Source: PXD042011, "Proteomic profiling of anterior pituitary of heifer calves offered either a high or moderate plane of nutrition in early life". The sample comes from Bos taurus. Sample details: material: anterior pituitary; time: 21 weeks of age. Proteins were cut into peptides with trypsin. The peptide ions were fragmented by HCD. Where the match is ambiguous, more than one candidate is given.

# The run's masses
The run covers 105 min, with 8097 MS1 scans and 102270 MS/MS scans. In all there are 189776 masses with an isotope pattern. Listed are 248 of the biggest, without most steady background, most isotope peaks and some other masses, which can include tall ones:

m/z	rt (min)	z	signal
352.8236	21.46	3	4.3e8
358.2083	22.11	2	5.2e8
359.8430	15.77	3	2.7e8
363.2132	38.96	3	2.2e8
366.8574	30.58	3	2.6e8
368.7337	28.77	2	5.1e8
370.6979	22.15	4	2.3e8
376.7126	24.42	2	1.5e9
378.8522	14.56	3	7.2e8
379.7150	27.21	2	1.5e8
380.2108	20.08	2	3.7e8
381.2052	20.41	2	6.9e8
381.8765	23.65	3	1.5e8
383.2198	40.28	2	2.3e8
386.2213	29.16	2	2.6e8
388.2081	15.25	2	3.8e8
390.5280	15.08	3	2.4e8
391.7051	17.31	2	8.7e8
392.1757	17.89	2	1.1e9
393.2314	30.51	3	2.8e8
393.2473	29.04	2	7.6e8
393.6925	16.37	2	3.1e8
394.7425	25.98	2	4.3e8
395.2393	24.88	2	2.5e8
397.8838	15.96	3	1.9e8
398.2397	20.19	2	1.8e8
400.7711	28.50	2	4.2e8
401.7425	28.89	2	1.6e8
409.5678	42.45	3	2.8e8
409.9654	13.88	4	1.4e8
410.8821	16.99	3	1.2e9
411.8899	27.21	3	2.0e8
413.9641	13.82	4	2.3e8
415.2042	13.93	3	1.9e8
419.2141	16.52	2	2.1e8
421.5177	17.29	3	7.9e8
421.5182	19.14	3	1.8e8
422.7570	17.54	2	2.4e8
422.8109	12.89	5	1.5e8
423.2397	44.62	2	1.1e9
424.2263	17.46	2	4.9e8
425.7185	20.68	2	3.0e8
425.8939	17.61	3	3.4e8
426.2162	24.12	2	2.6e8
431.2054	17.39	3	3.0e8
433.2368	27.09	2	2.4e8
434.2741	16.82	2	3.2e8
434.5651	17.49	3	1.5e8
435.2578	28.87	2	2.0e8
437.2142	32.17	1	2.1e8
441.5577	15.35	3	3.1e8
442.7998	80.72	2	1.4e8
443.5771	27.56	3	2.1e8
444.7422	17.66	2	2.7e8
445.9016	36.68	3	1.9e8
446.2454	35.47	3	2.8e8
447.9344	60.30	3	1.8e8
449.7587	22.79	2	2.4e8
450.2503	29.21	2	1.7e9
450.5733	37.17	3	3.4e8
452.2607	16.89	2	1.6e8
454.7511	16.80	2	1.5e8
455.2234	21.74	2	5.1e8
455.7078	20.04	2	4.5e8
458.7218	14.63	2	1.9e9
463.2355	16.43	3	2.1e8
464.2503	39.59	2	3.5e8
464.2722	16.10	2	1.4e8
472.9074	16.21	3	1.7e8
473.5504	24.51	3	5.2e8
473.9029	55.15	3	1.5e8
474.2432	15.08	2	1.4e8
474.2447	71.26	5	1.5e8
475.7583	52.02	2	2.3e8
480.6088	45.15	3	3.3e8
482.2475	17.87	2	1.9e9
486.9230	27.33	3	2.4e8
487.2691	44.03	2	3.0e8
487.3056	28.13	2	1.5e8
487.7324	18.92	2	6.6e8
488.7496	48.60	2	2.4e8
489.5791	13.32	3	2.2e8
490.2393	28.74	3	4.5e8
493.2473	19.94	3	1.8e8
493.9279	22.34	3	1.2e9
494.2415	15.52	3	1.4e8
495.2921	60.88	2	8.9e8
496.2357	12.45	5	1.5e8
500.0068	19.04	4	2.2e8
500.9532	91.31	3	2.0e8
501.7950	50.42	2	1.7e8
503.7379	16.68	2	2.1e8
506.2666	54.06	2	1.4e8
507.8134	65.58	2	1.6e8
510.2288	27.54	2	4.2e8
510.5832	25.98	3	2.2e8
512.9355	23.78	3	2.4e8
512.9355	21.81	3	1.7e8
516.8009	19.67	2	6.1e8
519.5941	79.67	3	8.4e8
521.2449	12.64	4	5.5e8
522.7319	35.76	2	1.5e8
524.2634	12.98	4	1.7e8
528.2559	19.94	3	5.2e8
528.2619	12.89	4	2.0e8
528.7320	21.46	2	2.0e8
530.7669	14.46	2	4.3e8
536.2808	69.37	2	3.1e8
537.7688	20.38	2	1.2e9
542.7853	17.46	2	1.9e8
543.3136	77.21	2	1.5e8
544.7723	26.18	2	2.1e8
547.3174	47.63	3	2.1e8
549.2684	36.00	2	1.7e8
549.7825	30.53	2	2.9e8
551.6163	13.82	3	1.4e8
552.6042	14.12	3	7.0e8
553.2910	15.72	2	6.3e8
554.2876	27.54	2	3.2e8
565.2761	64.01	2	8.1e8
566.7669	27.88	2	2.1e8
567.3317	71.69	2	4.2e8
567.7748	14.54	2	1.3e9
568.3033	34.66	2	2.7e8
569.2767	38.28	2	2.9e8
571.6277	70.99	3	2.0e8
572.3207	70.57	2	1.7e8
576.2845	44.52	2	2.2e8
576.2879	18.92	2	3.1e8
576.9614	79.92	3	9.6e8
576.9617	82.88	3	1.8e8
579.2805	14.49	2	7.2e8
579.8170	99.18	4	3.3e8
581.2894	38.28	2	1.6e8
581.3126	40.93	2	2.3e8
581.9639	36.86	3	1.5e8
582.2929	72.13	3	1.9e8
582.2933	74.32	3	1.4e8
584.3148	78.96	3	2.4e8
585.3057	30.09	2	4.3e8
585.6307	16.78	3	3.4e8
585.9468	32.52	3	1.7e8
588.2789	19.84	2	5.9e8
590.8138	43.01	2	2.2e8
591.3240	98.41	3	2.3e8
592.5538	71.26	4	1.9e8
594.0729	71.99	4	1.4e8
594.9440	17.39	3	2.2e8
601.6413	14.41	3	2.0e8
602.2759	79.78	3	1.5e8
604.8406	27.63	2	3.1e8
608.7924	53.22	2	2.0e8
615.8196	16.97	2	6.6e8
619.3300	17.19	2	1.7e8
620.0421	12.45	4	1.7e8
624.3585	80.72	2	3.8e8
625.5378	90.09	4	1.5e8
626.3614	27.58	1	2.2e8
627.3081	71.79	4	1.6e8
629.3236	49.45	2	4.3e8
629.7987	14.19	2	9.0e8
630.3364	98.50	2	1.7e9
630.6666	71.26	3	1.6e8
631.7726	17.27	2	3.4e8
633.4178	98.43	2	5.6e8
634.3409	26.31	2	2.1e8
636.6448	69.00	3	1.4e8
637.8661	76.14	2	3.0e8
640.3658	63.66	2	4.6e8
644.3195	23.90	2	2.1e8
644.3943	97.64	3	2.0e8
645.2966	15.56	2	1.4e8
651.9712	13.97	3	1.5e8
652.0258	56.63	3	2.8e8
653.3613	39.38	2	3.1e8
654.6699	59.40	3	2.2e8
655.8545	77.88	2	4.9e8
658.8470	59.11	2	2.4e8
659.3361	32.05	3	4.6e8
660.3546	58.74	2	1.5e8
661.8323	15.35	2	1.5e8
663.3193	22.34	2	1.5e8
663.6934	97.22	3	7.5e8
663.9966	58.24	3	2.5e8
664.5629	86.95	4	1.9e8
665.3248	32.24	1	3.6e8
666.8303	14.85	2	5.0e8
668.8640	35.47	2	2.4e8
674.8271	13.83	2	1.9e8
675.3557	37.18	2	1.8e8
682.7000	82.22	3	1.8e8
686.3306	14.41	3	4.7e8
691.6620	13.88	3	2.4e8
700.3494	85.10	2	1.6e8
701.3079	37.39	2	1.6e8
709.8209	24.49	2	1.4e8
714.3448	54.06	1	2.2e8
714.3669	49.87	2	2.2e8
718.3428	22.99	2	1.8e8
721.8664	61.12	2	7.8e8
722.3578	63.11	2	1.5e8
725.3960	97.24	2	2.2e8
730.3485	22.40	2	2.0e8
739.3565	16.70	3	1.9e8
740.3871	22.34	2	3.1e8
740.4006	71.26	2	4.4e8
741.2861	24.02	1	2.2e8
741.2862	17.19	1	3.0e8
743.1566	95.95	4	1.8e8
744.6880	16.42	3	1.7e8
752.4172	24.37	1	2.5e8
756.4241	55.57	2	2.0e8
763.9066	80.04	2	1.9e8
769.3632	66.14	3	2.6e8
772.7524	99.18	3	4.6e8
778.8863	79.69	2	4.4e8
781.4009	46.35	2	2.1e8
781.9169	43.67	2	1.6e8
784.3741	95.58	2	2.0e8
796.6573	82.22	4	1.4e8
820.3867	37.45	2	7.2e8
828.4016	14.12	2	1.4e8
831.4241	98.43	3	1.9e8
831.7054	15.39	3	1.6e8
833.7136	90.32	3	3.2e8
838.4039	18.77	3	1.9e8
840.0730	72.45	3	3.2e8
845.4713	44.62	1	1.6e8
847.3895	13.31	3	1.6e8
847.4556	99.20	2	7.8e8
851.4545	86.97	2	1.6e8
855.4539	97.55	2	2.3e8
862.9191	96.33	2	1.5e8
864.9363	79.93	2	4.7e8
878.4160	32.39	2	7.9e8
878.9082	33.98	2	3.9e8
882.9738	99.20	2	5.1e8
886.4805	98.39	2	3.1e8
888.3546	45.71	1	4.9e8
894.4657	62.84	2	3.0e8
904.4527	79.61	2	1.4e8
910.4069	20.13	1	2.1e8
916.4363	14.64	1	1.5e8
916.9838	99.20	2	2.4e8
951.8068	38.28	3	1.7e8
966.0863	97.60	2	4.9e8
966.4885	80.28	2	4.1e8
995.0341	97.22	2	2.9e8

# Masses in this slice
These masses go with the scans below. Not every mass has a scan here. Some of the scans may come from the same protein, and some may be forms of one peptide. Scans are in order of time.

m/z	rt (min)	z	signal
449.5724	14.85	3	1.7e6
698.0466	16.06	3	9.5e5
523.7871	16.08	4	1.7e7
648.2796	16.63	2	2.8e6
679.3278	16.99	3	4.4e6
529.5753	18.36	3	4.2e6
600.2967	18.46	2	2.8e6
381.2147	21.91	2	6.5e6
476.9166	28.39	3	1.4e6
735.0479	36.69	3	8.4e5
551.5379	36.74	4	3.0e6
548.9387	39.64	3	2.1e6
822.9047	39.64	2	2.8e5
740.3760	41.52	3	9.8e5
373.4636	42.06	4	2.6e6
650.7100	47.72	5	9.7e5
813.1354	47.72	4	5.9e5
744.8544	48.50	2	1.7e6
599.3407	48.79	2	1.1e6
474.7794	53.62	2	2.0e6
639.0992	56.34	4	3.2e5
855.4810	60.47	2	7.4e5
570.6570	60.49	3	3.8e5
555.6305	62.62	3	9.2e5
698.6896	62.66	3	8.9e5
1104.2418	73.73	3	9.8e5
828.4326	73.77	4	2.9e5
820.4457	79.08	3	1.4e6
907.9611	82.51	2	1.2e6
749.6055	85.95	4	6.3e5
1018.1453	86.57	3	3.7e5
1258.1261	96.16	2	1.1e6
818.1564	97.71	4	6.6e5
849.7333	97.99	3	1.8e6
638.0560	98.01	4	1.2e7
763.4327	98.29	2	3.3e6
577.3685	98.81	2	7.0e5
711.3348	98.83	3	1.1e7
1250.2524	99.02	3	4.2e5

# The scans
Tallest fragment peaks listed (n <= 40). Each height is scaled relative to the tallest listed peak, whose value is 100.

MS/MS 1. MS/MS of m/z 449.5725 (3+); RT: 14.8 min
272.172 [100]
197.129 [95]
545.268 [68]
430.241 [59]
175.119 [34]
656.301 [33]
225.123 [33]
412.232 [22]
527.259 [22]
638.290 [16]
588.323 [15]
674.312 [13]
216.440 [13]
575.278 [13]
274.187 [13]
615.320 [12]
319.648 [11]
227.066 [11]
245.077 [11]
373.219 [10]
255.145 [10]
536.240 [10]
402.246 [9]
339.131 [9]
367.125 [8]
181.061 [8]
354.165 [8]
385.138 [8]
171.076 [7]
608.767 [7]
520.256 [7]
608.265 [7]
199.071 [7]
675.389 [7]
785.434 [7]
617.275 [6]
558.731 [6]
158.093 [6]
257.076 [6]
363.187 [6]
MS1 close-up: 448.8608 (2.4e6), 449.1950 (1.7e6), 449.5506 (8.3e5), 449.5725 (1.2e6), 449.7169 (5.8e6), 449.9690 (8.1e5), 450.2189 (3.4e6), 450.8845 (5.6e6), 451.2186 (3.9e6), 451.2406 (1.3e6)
Leading candidate: ERTSTPSSVQVR [probable]
From: Apoptotic chromatin condensation inducer 1 (ACIN1, A0ABI0NNR2)
Matched peaks: y1-NH3 at 158.09, y1 at 175.12, y2 at 274.19, y3 at 402.25, b5 at 575.28

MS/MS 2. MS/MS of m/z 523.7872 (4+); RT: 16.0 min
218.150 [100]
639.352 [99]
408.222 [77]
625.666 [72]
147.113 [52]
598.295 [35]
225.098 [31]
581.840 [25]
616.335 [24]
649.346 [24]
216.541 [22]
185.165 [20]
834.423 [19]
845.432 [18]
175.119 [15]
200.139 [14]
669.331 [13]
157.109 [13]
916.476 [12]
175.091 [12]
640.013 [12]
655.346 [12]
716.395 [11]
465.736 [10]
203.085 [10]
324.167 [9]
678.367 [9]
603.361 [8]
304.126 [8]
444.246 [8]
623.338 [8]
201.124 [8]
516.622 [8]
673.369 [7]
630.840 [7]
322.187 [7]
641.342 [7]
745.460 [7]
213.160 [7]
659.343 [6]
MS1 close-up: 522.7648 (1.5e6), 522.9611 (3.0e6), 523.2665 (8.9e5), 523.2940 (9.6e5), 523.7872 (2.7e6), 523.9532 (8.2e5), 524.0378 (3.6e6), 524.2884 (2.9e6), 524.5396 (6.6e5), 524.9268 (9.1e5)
Leading candidate: RPLRPQVVTDDNRTPEAK [probable]
From: Adipocyte plasma membrane-associated protein (APMAP, Q3T0E5)
Matched peaks: y1 at 147.11, b4³⁺ at 175.12, y2-H2O at 200.14, y2-NH3 at 201.12, y2 at 218.15, y7²⁺ at 408.22, y4 at 444.25, y8²⁺ at 465.74, b13³⁺ at 516.62, b10²⁺ at 581.84, b16³⁺ at 625.67, b11-NH3²⁺ at 630.84, b11²⁺ at 639.35, b17³⁺ at 649.35

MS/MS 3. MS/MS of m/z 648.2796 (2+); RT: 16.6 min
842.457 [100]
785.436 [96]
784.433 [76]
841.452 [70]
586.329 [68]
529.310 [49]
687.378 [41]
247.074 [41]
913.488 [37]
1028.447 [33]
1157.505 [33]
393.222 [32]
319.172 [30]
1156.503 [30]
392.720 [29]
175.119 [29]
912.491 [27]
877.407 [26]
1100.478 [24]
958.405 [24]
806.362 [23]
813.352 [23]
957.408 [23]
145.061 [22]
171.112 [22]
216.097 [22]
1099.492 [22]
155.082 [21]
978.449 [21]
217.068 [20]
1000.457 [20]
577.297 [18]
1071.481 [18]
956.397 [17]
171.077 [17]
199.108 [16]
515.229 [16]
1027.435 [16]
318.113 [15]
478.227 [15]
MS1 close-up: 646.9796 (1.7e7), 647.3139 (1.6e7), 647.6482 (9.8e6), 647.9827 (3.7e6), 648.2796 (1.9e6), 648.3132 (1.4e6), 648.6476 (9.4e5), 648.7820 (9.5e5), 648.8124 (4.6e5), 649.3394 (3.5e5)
Leading candidate: MDATANDVTSDR [probable]
From: Protein disulfide-isomerase A4 (PDIA4, Q29RV1)
Matched peaks: y1 at 175.12, b2 at 247.07, b3 at 318.11, y4 at 478.23, y5 at 577.30, y7 at 806.36, y8 at 877.41, y9 at 978.45

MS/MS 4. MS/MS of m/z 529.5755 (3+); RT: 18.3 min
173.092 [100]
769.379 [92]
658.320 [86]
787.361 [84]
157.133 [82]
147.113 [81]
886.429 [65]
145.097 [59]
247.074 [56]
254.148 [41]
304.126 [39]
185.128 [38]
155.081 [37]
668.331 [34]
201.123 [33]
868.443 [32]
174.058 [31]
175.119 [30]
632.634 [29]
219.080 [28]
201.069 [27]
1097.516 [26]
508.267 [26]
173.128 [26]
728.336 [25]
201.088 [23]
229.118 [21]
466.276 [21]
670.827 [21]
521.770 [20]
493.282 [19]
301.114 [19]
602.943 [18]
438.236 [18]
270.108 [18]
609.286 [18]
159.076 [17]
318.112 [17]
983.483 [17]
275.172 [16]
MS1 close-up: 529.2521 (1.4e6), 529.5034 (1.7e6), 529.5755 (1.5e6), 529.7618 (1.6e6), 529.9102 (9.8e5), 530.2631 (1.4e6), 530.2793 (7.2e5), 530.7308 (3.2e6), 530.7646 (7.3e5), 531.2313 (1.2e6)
Against scan 3, the neutral mass is about 291.16 Da heavier. Shared peaks include scan 3's b2 and b3. Moved by the same mass: that scan's y1 to 466.28 (y3 here), y4 to 769.38 (y6 here), y5 to 868.44 (y7 here), y7 to 1097.52 (y9 here).
Leading candidate: MDATANDVTSDRYK [confident]
From: Protein disulfide-isomerase A4 (PDIA4, Q29RV1)
Matched peaks: y1 at 147.11, a2 at 219.08, b2 at 247.07, internal-AND at 301.11, b3 at 318.11, y3 at 466.28, y5 at 668.33, y12²⁺ at 670.83, y13²⁺ at 728.34, y6 at 769.38, y7 at 868.44, y8 at 983.48, y9 at 1097.52

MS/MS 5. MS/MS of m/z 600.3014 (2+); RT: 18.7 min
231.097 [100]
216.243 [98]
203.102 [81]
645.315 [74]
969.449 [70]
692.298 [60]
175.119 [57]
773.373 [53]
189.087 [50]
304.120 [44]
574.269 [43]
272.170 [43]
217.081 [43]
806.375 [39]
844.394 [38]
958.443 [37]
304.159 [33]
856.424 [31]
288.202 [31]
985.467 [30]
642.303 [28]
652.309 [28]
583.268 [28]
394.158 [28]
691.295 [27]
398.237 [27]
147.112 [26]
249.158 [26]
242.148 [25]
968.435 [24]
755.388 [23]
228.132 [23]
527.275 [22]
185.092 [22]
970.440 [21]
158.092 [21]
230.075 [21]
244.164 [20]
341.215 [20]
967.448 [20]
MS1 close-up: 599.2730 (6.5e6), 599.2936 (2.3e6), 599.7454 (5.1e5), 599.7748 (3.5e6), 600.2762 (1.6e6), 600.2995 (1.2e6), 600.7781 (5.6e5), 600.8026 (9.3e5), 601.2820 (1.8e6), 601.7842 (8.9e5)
Leading candidate: AGLNAQAAC[Carbamidomethyl]APR [confident]
From: Nestin (NES, A0AAA9SDR8)
Matched peaks: y1-NH3 at 158.09, y1 at 175.12, b3 at 242.15, y2 at 272.17, y5 at 574.27, y6 at 645.32, y7 at 773.37, y8 at 844.39, y9 at 958.44
Likely interfering peptide: SEETLDEGPPK, charge 2, m/z 601.28; its peaks: y1 at 147.11, b2 at 217.08, y2 at 244.16, y3 at 341.22, y4 at 398.24, y5 at 527.28, y6 at 642.30, y7 at 755.39

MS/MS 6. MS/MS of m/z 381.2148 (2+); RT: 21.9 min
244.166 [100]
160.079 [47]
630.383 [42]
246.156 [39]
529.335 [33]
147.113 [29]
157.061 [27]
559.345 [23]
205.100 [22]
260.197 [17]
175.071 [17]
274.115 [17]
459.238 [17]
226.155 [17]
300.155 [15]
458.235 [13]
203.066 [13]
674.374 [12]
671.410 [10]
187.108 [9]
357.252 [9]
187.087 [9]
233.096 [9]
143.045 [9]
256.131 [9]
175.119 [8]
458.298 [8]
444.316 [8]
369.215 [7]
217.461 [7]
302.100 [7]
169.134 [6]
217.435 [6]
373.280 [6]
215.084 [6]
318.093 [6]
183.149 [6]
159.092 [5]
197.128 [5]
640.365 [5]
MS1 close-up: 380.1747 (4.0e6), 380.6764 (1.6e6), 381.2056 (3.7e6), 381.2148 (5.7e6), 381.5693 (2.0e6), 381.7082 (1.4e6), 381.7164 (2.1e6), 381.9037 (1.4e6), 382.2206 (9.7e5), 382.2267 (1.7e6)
Leading candidate: MTATLPK [confident]
From: Neuroendocrine convertase 1 (PCSK1, Q9GLR1)
Matched peaks: y1 at 147.11, a2 at 205.10, b2-H2O at 215.08, y2-H2O at 226.16, b2 at 233.10, y2 at 244.17, y3 at 357.25, y4 at 458.30, y5 at 529.34, y6 at 630.38
Likely interfering peptide: SDDALLK, charge 2, m/z 381.21; its peaks: b2 at 203.07, y2 at 260.20, b3 at 318.09, y3 at 373.28, y4 at 444.32, y5 at 559.35, y6 at 674.37

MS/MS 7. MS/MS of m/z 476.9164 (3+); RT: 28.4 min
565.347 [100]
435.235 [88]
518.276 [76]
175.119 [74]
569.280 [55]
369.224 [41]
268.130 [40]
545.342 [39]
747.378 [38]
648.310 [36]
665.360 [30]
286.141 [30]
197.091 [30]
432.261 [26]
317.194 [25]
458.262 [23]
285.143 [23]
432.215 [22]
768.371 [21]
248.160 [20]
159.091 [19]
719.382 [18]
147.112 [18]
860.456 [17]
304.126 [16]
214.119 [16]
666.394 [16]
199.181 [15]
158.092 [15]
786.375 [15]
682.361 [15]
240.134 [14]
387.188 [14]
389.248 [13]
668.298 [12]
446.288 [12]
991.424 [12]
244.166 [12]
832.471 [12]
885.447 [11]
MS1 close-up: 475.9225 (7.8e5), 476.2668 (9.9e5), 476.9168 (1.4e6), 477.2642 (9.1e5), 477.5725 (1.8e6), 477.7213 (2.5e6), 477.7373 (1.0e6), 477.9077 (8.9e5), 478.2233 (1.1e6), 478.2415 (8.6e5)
Leading candidate: DRTGFAVIHDAAR [confident]
From: Cyclin-dependent kinase 4 inhibitor C (CDKN2C, A7MBB9)
Matched peaks: y1-NH3 at 158.09, y1 at 175.12, y5²⁺ at 285.14, y3 at 317.19, y4 at 432.22, y5 at 569.28, b6 at 648.31, y6 at 682.36, a7 at 719.38, b7 at 747.38, a8 at 832.47, b8 at 860.46

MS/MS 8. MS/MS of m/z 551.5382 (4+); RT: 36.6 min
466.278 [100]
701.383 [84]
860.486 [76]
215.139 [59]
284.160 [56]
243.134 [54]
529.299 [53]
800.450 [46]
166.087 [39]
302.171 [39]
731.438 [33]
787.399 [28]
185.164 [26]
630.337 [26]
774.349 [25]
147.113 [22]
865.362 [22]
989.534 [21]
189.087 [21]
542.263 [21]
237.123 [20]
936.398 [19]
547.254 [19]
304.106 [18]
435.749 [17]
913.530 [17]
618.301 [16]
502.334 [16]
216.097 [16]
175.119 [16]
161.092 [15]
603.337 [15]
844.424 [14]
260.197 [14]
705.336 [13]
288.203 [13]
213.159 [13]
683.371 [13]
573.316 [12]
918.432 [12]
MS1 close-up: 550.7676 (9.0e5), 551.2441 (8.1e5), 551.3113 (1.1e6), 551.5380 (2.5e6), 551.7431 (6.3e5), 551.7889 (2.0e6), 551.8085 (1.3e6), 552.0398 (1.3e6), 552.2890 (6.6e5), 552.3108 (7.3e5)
Leading candidate: KLASQGDSMSSQLGPIHPPPR [probable]
From: Far upstream element-binding protein 2 (KHSRP, A0A3Q1NE05)
Matched peaks: y1 at 175.12, y5²⁺ at 302.17, y8²⁺ at 435.75, y4 at 466.28, y5 at 603.34, b8 at 787.40, b9 at 918.43

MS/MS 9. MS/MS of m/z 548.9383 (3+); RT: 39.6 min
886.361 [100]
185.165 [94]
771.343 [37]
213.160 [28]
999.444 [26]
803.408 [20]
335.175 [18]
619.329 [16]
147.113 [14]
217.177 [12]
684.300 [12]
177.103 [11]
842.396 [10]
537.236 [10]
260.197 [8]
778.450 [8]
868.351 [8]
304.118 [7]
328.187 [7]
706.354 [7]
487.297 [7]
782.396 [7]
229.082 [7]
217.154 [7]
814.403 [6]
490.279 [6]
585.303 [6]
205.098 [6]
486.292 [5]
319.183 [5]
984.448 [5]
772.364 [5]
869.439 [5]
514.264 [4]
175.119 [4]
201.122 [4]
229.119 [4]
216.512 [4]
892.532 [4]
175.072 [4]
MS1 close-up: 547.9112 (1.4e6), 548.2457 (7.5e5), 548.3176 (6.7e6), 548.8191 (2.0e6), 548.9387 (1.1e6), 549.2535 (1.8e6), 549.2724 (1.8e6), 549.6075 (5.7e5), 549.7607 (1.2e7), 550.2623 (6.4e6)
Leading candidate: RDELAEGAPSEAMLR [probable]
From: Neuroendocrine convertase 1 (PCSK1, Q9GLR1)
Matched peaks: y1 at 175.12, y4 at 490.28, b4 at 514.26, b5 at 585.30, y5 at 619.33, y6 at 706.35, y7 at 803.41, a8 at 814.40, b8 at 842.40

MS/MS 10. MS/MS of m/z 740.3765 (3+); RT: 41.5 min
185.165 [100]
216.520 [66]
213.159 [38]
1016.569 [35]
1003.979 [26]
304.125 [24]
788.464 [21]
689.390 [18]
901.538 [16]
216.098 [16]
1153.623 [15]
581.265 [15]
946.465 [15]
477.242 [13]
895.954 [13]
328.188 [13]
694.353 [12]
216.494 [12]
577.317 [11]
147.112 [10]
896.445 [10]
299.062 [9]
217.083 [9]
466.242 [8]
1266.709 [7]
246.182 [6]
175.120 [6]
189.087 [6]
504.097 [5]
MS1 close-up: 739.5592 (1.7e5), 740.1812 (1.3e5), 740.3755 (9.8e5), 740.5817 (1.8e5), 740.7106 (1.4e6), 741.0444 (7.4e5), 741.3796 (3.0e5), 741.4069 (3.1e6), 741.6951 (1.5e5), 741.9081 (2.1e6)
Leading candidate: VLDTGNSLDDGREASATGTLVK [possible]
From: Microtubule actin crosslinking factor 1 (MACF1, A0AAA9T0L5), if the peptide is right
Matched peaks: y1 at 147.11, a2 at 185.17, b2 at 213.16, y2 at 246.18, b3 at 328.19, y18²⁺ at 895.95, y19²⁺ at 946.47, y20²⁺ at 1003.98

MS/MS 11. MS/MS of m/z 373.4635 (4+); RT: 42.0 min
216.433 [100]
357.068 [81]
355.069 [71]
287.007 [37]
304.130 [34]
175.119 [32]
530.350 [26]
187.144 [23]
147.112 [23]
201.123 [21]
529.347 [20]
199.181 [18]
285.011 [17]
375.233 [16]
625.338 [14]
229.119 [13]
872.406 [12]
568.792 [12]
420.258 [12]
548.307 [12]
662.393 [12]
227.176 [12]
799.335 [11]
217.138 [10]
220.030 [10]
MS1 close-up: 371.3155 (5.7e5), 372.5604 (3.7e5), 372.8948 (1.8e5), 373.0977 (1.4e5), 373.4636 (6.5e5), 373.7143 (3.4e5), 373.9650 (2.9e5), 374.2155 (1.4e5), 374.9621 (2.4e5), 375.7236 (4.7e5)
Leading candidate: none found

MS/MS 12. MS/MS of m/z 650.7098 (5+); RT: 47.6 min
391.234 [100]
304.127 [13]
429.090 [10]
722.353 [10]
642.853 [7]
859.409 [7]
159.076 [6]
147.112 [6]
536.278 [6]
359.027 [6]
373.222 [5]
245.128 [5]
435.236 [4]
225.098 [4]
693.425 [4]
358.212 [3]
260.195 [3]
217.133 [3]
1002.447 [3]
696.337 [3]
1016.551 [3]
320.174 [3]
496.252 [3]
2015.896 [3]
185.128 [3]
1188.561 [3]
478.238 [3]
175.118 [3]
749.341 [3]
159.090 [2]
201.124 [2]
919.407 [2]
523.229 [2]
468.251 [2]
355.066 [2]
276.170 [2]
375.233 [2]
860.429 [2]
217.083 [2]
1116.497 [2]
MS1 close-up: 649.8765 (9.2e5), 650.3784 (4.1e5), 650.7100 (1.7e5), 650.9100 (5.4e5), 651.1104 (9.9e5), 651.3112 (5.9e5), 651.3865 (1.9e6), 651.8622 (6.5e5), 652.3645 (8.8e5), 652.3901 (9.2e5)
Leading candidate: SALSHPGGSSHPPDLGTSSSTTSEIHWTPYR [probable]
From: Vinexin (SORBS3, A0A3Q1M0U3)
Matched peaks: b2 at 159.08, immonium W at 159.09, y1 at 175.12, y3 at 435.24, a5 at 468.25, b5-H2O at 478.24, b5 at 496.25, y4 at 536.28, y5 at 722.35, b16²⁺ at 749.34, y6 at 859.41, y9 at 1188.56

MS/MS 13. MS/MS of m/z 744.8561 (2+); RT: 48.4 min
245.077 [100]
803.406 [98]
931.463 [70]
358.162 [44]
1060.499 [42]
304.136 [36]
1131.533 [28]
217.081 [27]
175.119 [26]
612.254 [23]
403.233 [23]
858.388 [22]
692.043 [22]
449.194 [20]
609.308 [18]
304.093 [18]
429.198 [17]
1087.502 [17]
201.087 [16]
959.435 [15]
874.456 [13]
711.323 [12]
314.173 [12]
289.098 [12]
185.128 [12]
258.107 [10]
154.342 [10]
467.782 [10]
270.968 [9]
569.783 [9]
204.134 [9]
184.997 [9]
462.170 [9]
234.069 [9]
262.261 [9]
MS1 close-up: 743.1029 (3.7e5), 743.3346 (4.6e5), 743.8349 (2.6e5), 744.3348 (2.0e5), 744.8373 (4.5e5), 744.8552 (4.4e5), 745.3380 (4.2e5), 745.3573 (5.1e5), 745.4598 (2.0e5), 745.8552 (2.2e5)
Compared with scan 9, this peptide measures about 156.10 Da lighter. The peaks in common include scan 9's y1 and y7. Shifted by that mass: scan 9's b4 to 358.16 (b3 here), b5 to 429.20 (b4 here).
Leading candidate: DELAEGAPSEAMLR [confident]
From: Neuroendocrine convertase 1 (PCSK1, Q9GLR1)
Matched peaks: y1 at 175.12, internal-LA at 185.13, internal-AE at 201.09, a2 at 217.08, b2 at 245.08, internal-AEG at 258.11, internal-ELA at 314.17, b3 at 358.16, b4 at 429.20, y7 at 803.41, y8 at 874.46, y9 at 931.46, y10 at 1060.50, y11 at 1131.53
Likely interfering peptide: AGLC[Carbamidomethyl]QTFVYGGC[Carbamidomethyl]R, charge 2, m/z 744.84; its peaks: y4 at 449.19, y5 at 612.25, y6 at 711.32, y7 at 858.39, y8 at 959.44, y9 at 1087.50

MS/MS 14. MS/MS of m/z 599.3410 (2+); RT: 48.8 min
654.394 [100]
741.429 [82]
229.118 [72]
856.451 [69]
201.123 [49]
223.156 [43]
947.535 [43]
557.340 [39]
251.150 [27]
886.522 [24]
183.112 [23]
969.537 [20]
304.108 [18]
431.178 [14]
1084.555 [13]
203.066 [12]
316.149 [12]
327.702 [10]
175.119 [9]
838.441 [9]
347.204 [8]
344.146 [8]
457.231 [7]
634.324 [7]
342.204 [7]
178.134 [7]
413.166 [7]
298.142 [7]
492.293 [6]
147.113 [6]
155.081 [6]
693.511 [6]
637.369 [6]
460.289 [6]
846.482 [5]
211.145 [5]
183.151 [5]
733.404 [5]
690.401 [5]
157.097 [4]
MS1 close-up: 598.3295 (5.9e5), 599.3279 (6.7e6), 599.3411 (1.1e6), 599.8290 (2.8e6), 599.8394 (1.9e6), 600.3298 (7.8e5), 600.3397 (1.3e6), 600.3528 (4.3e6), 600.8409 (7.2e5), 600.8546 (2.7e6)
Leading candidate: HITLVFNPTR [confident]
From: Uncharacterized protein (LOC515570, F1MF76)
Matched peaks: y1 at 175.12, a2 at 223.16, b2 at 251.15, b6-H2O²⁺ at 347.20, y5 at 634.32, y6 at 733.40, y7 at 846.48, y8 at 947.54
Likely interfering peptide: LDIDSPPITAR, charge 2, m/z 599.33; its peaks: b2 at 229.12, b3 at 342.20, b4 at 457.23, y4 at 460.29, y5 at 557.34, y6 at 654.39, y7 at 741.43, y8 at 856.45, y9 at 969.54

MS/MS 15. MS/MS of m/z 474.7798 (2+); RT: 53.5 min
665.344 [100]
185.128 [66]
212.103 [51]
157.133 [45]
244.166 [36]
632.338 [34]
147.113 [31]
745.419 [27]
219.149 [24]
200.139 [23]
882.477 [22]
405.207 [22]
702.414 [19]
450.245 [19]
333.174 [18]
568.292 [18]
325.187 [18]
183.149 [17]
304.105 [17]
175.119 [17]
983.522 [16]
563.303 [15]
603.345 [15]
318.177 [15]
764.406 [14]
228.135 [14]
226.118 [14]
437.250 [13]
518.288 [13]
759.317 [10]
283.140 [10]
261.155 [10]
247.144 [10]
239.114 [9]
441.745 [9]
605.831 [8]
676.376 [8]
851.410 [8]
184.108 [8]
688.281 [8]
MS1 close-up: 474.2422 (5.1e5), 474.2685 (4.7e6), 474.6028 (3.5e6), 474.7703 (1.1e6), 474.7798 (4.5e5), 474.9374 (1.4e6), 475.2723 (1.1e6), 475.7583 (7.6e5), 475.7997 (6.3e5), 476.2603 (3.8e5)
Leading candidate: VFQKELGK [likely]; else VFVESVLR [unlikely]
From: Microtubule actin crosslinking factor 1 (MACF1, A0AAA9T0L5), if the peptide is right
Matched peaks (best match): y1 at 147.11, a2 at 219.15, b2 at 247.14, b5 at 632.34, y6 at 702.41, b6 at 745.42
Likely interfering peptide: LPNLTHLNLSGNK, charge 3, m/z 474.27; its peaks: y2 at 261.16, y3 at 318.18, b3 at 325.19, y4 at 405.21, b6 at 676.38, y8 at 882.48, y9 at 983.52

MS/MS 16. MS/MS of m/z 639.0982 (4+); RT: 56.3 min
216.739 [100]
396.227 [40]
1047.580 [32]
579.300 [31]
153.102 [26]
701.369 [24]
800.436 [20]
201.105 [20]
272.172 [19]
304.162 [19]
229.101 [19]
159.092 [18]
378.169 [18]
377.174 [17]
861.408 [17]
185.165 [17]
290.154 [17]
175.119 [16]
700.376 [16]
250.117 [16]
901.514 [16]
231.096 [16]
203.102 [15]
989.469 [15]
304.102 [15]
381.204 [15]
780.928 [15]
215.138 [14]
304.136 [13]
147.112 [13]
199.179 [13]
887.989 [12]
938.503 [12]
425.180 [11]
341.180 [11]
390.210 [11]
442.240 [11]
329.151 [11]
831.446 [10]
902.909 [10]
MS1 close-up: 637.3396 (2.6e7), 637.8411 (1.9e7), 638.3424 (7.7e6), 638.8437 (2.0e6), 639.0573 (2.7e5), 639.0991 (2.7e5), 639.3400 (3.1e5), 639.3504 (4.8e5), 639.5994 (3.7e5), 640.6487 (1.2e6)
Leading candidate: RGDLHVTLTSAAGTSTVLLAERER [probable]
From: Neuroendocrine convertase 1 (PCSK1, Q9GLR1)
Matched peaks: y1 at 175.12, b5²⁺ at 290.15, y2 at 304.16, b3 at 329.15, b7-H2O²⁺ at 381.20, b7²⁺ at 390.21, b4 at 442.24, b5 at 579.30, y15²⁺ at 780.93, y16²⁺ at 831.45, y17²⁺ at 887.99, y18²⁺ at 938.50, b21²⁺ at 1047.58

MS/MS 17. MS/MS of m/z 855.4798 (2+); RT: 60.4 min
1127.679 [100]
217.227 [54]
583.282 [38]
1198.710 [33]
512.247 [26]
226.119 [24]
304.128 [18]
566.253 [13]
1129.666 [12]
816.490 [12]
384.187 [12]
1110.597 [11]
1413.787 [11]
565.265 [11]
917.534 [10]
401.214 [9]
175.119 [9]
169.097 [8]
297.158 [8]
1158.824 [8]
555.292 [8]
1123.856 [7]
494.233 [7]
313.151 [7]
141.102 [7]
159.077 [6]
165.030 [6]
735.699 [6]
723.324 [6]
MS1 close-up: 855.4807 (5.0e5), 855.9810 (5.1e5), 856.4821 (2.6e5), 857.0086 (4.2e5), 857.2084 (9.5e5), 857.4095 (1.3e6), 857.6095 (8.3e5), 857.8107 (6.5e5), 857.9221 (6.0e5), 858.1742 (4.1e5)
Leading candidate: APQSQAPLTTTVINIR [confident]
From: Interferon-induced transmembrane protein 1 (A0A3Q1MA43)
Matched peaks: a2 at 141.10, b2 at 169.10, y1 at 175.12, internal-PQ at 226.12, b3 at 297.16, internal-PQS at 313.15, b4 at 384.19, b5-H2O at 494.23, b5 at 512.25, a6 at 555.29, b6-H2O at 565.27, b6-NH3 at 566.25, b6 at 583.28, y7 at 816.49, y8 at 917.53, y10 at 1127.68, y11 at 1198.71, y13 at 1413.79

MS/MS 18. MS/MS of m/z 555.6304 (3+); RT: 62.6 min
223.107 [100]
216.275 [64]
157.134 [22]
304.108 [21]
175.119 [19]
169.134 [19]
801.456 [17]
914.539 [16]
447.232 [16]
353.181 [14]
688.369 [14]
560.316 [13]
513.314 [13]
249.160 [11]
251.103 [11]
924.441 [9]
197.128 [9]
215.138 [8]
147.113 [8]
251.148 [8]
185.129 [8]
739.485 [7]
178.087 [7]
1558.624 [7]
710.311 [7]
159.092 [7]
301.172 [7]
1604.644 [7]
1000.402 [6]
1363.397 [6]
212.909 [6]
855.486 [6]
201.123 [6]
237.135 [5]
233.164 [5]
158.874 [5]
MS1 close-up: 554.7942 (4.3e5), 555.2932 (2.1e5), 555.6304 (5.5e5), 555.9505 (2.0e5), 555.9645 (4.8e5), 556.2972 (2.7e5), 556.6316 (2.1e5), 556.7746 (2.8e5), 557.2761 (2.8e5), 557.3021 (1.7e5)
Leading candidate: SYYTVHLLQLGNTR [confident]
From: Tyrosine-protein phosphatase non-receptor type (PTPN2, A0AAA9TAZ9)
Matched peaks: y1 at 175.12, internal-TV at 201.12, a2 at 223.11, internal-VH at 237.14, b2 at 251.10, internal-HL at 251.15, y4 at 447.23, y5 at 560.32, y6 at 688.37, y7 at 801.46, y8 at 914.54

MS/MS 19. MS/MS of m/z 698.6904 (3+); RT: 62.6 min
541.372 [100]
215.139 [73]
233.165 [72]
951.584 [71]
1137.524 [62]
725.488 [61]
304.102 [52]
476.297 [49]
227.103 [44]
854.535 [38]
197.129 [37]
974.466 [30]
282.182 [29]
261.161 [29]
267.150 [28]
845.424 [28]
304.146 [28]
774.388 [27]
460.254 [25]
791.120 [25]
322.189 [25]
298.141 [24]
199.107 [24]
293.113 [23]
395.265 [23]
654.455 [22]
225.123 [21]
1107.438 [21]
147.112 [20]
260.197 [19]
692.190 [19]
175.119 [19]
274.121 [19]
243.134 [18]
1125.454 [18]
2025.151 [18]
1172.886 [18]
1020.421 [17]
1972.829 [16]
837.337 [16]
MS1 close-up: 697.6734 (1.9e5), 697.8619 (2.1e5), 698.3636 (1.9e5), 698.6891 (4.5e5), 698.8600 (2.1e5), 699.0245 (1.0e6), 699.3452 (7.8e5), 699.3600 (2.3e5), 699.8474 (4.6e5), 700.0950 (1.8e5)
Leading candidate: ELESMHQGGSSPEALPALLK [probable]
From: Microtubule actin crosslinking factor 1 (MACF1, A0AAA9T0L5)
Matched peaks: y1 at 147.11, internal-PE-CO at 199.11, a2 at 215.14, b2-H2O at 225.12, internal-PE at 227.10, b2 at 243.13, y2 at 260.20, internal-ALP at 282.18, internal-PEA at 298.14, internal-LPAL at 395.27, y9²⁺ at 476.30, y5 at 541.37, y6 at 654.46, y7 at 725.49, y8 at 854.54, y9 at 951.58, b19²⁺ at 974.47, b11-H2O at 1125.45

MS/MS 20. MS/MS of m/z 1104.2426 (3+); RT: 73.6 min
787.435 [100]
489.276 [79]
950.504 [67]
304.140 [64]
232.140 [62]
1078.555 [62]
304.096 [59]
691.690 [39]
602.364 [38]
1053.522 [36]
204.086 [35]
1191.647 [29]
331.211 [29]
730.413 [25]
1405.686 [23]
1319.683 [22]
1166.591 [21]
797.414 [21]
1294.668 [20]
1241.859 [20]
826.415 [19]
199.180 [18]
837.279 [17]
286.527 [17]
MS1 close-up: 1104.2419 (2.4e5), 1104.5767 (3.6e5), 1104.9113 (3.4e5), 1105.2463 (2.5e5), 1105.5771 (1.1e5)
Leading candidate: ITPTQQQQQIQLDAQAAQQLQYGGALGTVGR [probable]
From: Toll-interacting protein (TOLLIP, Q2LGB5)
Matched peaks: y2 at 232.14, y3 at 331.21, y5 at 489.28, y6 at 602.36, y8 at 730.41, y9 at 787.44, b7 at 797.41, y10 at 950.50, b9 at 1053.52, y11 at 1078.56, y12 at 1191.65, b11 at 1294.67, y13 at 1319.68

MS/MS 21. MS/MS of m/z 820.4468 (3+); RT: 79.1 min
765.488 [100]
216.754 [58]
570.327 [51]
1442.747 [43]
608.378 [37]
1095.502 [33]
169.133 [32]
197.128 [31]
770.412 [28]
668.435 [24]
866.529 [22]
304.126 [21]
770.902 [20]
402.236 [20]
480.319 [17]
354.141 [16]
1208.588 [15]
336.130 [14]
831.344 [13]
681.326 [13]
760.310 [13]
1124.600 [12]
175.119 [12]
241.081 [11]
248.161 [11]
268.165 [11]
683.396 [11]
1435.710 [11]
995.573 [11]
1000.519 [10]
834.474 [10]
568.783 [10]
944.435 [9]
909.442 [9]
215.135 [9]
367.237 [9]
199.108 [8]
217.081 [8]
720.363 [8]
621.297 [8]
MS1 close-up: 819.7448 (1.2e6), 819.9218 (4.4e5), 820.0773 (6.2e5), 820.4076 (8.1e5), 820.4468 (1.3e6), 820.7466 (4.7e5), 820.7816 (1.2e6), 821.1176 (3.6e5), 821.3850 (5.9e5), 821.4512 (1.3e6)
Leading candidate: APVVLQPELTASEEETPPPLLTK [confident]
From: Apoptotic chromatin condensation inducer 1 (ACIN1, A0ABI0NNR2)
Matched peaks: y2 at 248.16, b3 at 268.17, b4 at 367.24, b5 at 480.32, b6 at 608.38, y6 at 668.44, y7 at 765.49, b8 at 834.47, y8 at 866.53, y9 at 995.57
Likely interfering peptide: ESHATLVFHNLLGEIDQQYSR, charge 3, m/z 819.74; its peaks: y1 at 175.12, b2 at 217.08, b3 at 354.14, y7 at 909.44, y9 at 1095.50, y10 at 1208.59, y12 at 1435.71

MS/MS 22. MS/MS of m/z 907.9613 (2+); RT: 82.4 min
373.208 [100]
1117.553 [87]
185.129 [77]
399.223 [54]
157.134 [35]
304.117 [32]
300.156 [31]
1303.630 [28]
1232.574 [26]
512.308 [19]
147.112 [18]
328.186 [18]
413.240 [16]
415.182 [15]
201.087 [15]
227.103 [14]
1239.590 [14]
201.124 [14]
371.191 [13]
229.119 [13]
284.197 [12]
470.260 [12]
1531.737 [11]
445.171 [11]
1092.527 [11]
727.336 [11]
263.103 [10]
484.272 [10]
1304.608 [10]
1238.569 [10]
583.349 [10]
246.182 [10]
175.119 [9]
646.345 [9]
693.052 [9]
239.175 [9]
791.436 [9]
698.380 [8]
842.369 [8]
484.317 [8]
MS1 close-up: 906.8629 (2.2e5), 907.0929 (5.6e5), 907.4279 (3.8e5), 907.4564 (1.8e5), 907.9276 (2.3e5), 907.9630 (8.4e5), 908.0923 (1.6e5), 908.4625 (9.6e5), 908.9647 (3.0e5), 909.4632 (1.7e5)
Leading candidate: ALVDLADPSTWSSVPEK [confident]
From: Neuroendocrine convertase 1 (PCSK1, Q9GLR1)
Matched peaks: y1 at 147.11, a2 at 157.13, b2 at 185.13, internal-DL-CO at 201.12, internal-PE at 227.10, internal-DL at 229.12, b3 at 284.20, internal-DLA at 300.16, internal-LVD at 328.19, internal-SSVP at 371.19, y3 at 373.21, b4 at 399.22, internal-DLAD at 415.18, a5 at 484.32, b5 at 512.31, b6 at 583.35, y6 at 646.35, b7 at 698.38, y10 at 1117.55, y11 at 1232.57, y12 at 1303.63, y14 at 1531.74

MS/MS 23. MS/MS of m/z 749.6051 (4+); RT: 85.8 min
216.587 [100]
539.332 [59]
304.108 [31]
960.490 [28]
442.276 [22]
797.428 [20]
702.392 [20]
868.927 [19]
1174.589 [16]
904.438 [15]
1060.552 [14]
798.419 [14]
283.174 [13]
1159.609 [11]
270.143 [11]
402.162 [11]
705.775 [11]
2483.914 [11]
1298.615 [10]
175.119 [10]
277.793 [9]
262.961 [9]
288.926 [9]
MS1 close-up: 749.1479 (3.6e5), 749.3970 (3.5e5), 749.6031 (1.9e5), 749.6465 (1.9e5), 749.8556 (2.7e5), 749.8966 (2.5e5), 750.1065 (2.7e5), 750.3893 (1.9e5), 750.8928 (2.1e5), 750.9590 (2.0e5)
Leading candidate: SGDAAIVDMVPGKPMC[Carbamidomethyl]VESFSDYPPLGR [possible]
From: Elongation factor 1-alpha 1 (EEF1A1, P68103), if the peptide is right
Matched peaks: y1 at 175.12, b5 at 402.16, y4 at 442.28, y5 at 539.33, y6 at 702.39

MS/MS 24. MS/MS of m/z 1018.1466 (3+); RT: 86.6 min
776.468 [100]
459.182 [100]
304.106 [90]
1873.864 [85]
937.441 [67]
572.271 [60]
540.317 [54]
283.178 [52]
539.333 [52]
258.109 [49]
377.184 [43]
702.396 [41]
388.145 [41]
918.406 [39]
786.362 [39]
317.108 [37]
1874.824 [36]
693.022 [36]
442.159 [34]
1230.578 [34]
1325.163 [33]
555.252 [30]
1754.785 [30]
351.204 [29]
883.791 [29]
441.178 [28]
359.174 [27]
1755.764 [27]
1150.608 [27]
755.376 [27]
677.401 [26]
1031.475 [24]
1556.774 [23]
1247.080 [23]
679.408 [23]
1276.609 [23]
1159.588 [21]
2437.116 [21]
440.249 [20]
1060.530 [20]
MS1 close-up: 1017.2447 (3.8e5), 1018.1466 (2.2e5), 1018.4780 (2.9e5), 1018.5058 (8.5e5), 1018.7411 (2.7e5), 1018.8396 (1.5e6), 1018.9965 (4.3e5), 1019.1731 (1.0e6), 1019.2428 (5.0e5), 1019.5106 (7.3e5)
Leading candidate: [Carbamidomethyl]-SGDAAIVDMVPGKPMC[Carbamidomethyl]VESFSDYPPLGR [possible]
From: Elongation factor 1-alpha 1 (EEF1A1, P68103), if the peptide is right
Matched peaks: internal-DAA at 258.11, internal-PGK at 283.18, b3 at 317.11, b4 at 388.15, b5-H2O at 441.18, b5 at 459.18, y5 at 539.33, b6 at 572.27, y6 at 702.40, b8 at 786.36, y15 at 1754.79

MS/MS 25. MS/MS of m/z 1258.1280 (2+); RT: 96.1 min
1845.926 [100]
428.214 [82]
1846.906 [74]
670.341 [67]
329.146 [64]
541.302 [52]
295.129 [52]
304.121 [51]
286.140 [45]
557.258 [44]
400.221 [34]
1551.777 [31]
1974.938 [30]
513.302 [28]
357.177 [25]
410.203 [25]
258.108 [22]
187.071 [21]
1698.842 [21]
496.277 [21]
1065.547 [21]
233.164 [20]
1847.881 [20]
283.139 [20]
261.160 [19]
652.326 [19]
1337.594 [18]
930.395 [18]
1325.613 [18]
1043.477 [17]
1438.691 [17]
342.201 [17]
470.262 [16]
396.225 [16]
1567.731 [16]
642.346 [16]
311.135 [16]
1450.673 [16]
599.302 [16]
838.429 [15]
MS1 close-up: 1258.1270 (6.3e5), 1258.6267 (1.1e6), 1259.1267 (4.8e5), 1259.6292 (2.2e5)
Leading candidate: AAGEVIEPANLLAEEKDEDLLFE [probable]
From: V-type proton ATPase subunit D (ATP6V1D, P39942)
Matched peaks: internal-GE at 187.07, internal-LF-CO at 233.16, internal-AGE at 258.11, internal-LF at 261.16, internal-PAN at 283.14, internal-GEV at 286.14, y2 at 295.13, b4-H2O at 311.14, b4 at 329.15, internal-EVI at 342.20, internal-AGEV at 357.18, internal-PANL at 396.23, a5 at 400.22, b5-H2O at 410.20, b5 at 428.21, a6 at 513.30, b6 at 541.30, a7 at 642.35, b7-H2O at 652.33, b7 at 670.34, b9 at 838.43, b11 at 1065.55, y11 at 1337.59, y12 at 1450.67, y16 at 1845.93, y17 at 1974.94

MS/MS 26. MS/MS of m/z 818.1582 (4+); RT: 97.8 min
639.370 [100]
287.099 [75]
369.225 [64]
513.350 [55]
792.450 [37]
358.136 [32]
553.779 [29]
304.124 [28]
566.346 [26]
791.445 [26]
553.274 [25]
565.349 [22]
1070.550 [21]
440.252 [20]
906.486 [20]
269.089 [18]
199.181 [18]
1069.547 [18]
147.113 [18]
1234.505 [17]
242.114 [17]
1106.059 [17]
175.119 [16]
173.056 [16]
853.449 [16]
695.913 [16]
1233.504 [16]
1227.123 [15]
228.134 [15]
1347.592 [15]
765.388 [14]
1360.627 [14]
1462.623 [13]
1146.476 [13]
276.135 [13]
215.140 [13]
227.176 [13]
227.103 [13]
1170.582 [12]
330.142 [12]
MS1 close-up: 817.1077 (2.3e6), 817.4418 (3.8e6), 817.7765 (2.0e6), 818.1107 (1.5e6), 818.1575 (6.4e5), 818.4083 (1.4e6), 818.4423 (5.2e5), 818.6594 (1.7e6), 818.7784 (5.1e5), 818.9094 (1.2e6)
Leading candidate: DGNASGTTLLEALDC[Glutathione]ILPPTRPTDKPLR [unlikely]
From: Elongation factor 1-alpha 1 (EEF1A1, P68103), if the peptide is right
Matched peaks: b2 at 173.06, y1 at 175.12, internal-LL-CO at 199.18, internal-TL at 215.14, internal-LL at 227.18, b3-H2O at 269.09, b3 at 287.10, a4 at 330.14, b4 at 358.14, y4 at 513.35, y11²⁺ at 639.37, y12²⁺ at 695.91, y16²⁺ at 1070.55, y17²⁺ at 1106.06, y18²⁺ at 1170.58, y19²⁺ at 1227.12

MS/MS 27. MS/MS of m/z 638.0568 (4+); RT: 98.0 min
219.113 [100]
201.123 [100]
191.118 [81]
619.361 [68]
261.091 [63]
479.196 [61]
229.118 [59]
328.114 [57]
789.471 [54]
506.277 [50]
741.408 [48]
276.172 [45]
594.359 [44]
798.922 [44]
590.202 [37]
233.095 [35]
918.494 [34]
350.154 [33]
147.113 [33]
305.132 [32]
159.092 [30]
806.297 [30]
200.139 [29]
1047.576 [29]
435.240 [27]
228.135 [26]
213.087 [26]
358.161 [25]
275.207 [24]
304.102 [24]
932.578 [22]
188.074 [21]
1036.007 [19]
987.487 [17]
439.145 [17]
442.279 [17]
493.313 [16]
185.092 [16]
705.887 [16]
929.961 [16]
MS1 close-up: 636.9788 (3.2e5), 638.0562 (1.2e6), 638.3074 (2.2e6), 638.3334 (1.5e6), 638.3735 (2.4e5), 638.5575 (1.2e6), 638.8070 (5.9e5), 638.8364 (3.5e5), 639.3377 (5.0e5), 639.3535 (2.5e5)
Leading candidate: FAMEPDDFDADALRDFVTAFKK [confident]
From: Protein disulfide-isomerase A4 (PDIA4, Q29RV1)
Matched peaks: y1 at 147.11, a2 at 191.12, b2 at 219.11, y2 at 275.21, internal-PDD at 328.11, b3 at 350.15, b4 at 479.20, y4 at 493.31, y5 at 594.36, y12²⁺ at 705.89, y13²⁺ at 741.41, y14²⁺ at 798.92, b7 at 806.30, y16²⁺ at 929.96, y17²⁺ at 987.49, y18²⁺ at 1036.01
Likely interfering peptide: DLEEGILALM[Oxidation]R, charge 2, m/z 638.33; its peaks: b2 at 229.12, b3 at 358.16, y3 at 435.24, y4 at 506.28, y5 at 619.36

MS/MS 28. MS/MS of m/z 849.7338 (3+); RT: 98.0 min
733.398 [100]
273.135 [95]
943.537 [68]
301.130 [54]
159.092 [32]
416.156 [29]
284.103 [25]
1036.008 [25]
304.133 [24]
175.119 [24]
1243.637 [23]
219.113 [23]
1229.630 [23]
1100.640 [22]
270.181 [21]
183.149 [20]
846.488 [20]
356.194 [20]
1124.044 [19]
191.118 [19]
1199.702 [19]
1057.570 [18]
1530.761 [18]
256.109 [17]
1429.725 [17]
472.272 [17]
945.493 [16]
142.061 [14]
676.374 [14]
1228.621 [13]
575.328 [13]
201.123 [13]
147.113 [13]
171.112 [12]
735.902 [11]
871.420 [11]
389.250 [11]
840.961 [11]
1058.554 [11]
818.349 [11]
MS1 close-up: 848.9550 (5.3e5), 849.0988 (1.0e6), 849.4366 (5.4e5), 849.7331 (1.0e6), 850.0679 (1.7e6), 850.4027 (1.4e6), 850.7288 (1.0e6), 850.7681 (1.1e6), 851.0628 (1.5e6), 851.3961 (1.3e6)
Leading candidate: NWDFMSVHTWGENPIGTWTLR [confident]
From: Neuroendocrine convertase 1 (PCSK1, Q9GLR1)
Matched peaks: immonium W at 159.09, internal-IG at 171.11, y1 at 175.12, a2 at 273.14, b2-NH3 at 284.10, b2 at 301.13, y3 at 389.25, b3 at 416.16, y8²⁺ at 472.27, y4 at 575.33, y5 at 676.37, y6 at 733.40, y7 at 846.49, y8 at 943.54, y9 at 1057.57, y19²⁺ at 1124.04, y11 at 1243.64, y12 at 1429.73, y13 at 1530.76

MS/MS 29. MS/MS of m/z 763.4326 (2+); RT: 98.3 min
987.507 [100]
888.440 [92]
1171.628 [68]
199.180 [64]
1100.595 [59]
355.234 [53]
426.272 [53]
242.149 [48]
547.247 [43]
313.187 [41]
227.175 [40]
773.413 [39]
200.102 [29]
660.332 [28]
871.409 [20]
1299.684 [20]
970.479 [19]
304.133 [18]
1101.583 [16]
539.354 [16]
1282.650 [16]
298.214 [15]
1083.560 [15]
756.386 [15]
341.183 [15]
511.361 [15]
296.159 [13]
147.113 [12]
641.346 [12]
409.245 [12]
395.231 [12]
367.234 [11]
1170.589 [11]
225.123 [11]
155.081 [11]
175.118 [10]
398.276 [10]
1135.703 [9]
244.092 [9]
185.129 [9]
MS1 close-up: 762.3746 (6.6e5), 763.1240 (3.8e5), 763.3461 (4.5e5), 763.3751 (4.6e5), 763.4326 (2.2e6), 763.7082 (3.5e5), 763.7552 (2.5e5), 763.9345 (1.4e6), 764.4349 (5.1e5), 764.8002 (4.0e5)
Leading candidate: LLQALVDLLREEN [confident]
From: Neuroendocrine convertase 1 (PCSK1, Q9GLR1)
Matched peaks: internal-AL at 185.13, a2 at 199.18, internal-QA at 200.10, b2 at 227.18, internal-LQ at 242.15, y2-H2O at 244.09, internal-LQA at 313.19, b3 at 355.23, a4 at 398.28, b4-NH3 at 409.25, b4 at 426.27, a5 at 511.36, b5 at 539.35, y4 at 547.25, y11-H2O²⁺ at 641.35, y5 at 660.33, y6-NH3 at 756.39, y6 at 773.41, y7-NH3 at 871.41, y7 at 888.44, y8-NH3 at 970.48, y8 at 987.51, y9-NH3 at 1083.56, y9 at 1100.60, y10 at 1171.63, y11-NH3 at 1282.65, y11 at 1299.68

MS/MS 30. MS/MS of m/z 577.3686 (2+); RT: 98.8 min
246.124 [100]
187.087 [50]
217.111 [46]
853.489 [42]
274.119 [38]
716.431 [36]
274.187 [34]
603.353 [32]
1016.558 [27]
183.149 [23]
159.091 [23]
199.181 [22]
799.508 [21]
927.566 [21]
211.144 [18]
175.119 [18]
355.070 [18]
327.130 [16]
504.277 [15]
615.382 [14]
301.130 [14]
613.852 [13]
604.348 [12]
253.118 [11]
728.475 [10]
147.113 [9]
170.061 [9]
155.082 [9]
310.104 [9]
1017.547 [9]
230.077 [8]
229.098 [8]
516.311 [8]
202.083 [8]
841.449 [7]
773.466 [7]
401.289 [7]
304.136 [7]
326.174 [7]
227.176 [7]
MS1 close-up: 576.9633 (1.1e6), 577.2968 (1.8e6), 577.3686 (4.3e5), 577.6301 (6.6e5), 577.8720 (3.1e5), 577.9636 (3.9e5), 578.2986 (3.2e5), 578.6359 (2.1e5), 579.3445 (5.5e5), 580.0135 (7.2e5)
Against scan 29, the neutral mass is about 372.13 Da lighter. Recurring here: that scan's b2. Moved by the same mass: that scan's y4 to 175.12 (y1 here), y6 to 401.29 (y3 here), y7 to 516.31 (y4 here), y8 to 615.38 (y5 here), y9 to 728.48 (y6 here).
Leading candidate: LLQALVDLLR [confident]
From: Neuroendocrine convertase 1 (PCSK1, Q9GLR1)
Matched peaks: y1 at 175.12, a2 at 199.18, b2 at 227.18, y3 at 401.29, y4 at 516.31, y5 at 615.38, y6 at 728.48, y7 at 799.51, y8 at 927.57
Likely interfering peptide: SWNDPLYHLVTEVR, charge 3, m/z 576.96; its peaks: b2 at 274.12, y2 at 274.19, y4 at 504.28, y6 at 716.43, y7 at 853.49, y8 at 1016.56

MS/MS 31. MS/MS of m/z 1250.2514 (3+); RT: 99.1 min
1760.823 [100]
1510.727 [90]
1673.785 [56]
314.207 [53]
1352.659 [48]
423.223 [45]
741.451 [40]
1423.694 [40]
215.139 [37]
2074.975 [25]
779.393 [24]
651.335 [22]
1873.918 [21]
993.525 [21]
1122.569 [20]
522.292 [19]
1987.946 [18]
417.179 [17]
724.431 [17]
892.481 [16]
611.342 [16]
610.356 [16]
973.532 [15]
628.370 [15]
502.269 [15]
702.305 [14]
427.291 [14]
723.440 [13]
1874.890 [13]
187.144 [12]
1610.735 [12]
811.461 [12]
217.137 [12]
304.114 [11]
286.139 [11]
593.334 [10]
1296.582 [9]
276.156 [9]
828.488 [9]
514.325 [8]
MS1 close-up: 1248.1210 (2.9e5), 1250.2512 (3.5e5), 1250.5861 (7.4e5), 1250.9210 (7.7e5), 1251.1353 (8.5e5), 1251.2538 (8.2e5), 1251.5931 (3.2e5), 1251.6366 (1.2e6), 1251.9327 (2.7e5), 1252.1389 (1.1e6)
Leading candidate: MLDGIVTDAIEASSIGFNPGHVDIYSASWGPNDDGK [possible]
From: a variant or close relative of Neuroendocrine convertase 1 (PCSK1, Q9GLR1), if the peptide is right
Matched peaks: a2 at 217.14, b4 at 417.18, y7 at 702.31

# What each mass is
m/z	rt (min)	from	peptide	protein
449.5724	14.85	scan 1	ERTSTPSSVQVR	ACIN1
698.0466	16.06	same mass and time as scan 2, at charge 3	RPLRPQVVTDDNRTPEAK	APMAP
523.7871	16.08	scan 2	RPLRPQVVTDDNRTPEAK	APMAP
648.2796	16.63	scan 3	MDATANDVTSDR	PDIA4
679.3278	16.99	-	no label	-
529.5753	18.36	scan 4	MDATANDVTSDRYK	PDIA4
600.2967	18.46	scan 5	AGLNAQAAC[Carbamidomethyl]APR	NES
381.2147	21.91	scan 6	MTATLPK	PCSK1
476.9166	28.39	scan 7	DRTGFAVIHDAAR	CDKN2C
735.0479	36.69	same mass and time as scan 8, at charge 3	KLASQGDSMSSQLGPIHPPPR	KHSRP
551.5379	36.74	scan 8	KLASQGDSMSSQLGPIHPPPR	KHSRP
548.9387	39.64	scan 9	RDELAEGAPSEAMLR	PCSK1
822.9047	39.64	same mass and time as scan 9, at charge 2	RDELAEGAPSEAMLR	PCSK1
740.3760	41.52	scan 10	VLDTGNSLDDGREASATGTLVK (uncertain)	MACF1, if the peptide is right
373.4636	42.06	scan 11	no label	-
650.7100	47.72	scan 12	SALSHPGGSSHPPDLGTSSSTTSEIHWTPYR	SORBS3
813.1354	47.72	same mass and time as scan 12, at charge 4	SALSHPGGSSHPPDLGTSSSTTSEIHWTPYR	SORBS3
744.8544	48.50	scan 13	DELAEGAPSEAMLR	PCSK1
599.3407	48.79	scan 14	HITLVFNPTR	Uncharacterized protein (F1MF76)
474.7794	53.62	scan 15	VFQKELGK (uncertain)	MACF1, if the peptide is right
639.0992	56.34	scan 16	RGDLHVTLTSAAGTSTVLLAERER	PCSK1
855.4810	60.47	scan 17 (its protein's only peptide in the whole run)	APQSQAPLTTTVINIR	Interferon-induced transmembrane protein 1 (A0A3Q1MA43) (rests on one peptide)
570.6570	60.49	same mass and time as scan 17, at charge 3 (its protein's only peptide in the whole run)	APQSQAPLTTTVINIR	Interferon-induced transmembrane protein 1 (A0A3Q1MA43) (rests on one peptide)
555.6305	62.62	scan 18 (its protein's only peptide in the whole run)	SYYTVHLLQLGNTR	PTPN2 (rests on one peptide)
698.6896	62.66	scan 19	ELESMHQGGSSPEALPALLK	MACF1
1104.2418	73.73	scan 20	ITPTQQQQQIQLDAQAAQQLQYGGALGTVGR	TOLLIP
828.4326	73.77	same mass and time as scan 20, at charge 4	ITPTQQQQQIQLDAQAAQQLQYGGALGTVGR	TOLLIP
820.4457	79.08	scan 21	APVVLQPELTASEEETPPPLLTK	ACIN1
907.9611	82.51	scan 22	ALVDLADPSTWSSVPEK	PCSK1
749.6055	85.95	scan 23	SGDAAIVDMVPGKPMC[Carbamidomethyl]VESFSDYPPLGR (uncertain)	EEF1A1, if the peptide is right
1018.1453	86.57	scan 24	[Carbamidomethyl]-SGDAAIVDMVPGKPMC[Carbamidomethyl]VESFSDYPPLGR (only a guess)	EEF1A1, if the peptide is right
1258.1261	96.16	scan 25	AAGEVIEPANLLAEEKDEDLLFE	ATP6V1D
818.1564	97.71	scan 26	DGNASGTTLLEALDC[Glutathione]ILPPTRPTDKPLR (only a guess)	EEF1A1, if the peptide is right
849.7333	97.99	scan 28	NWDFMSVHTWGENPIGTWTLR	PCSK1
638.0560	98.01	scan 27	FAMEPDDFDADALRDFVTAFKK	PDIA4
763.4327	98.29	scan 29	LLQALVDLLREEN	PCSK1
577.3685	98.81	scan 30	LLQALVDLLR	PCSK1
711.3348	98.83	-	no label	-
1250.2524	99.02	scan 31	MLDGIVTDAIEASSIGFNPGHVDIYSASWGPNDDGK (uncertain)	a variant or close relative of PCSK1, if the peptide is right

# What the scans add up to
- Scans 1 and 21: 2 peptides of Apoptotic chromatin condensation inducer 1 (ACIN1, A0ABI0NNR2). These scans cover residues 398-420 and 689-700 of its 1334 residues.
- Scans 3, 4 and 27: 3 peptides of Protein disulfide-isomerase A4 (PDIA4, Q29RV1). These scans cover residues 484-505 and 581-594 of its 643 residues.
- Scans 6, 9, 13, 16, 22, 28, 29 and 30: 8 peptides of Neuroendocrine convertase 1 (PCSK1, Q9GLR1). These scans cover residues 137-143, 448-464, 518-541, 550-570, 655-669 and 741-753 of its 753 residues. Scan 31 may belong here too.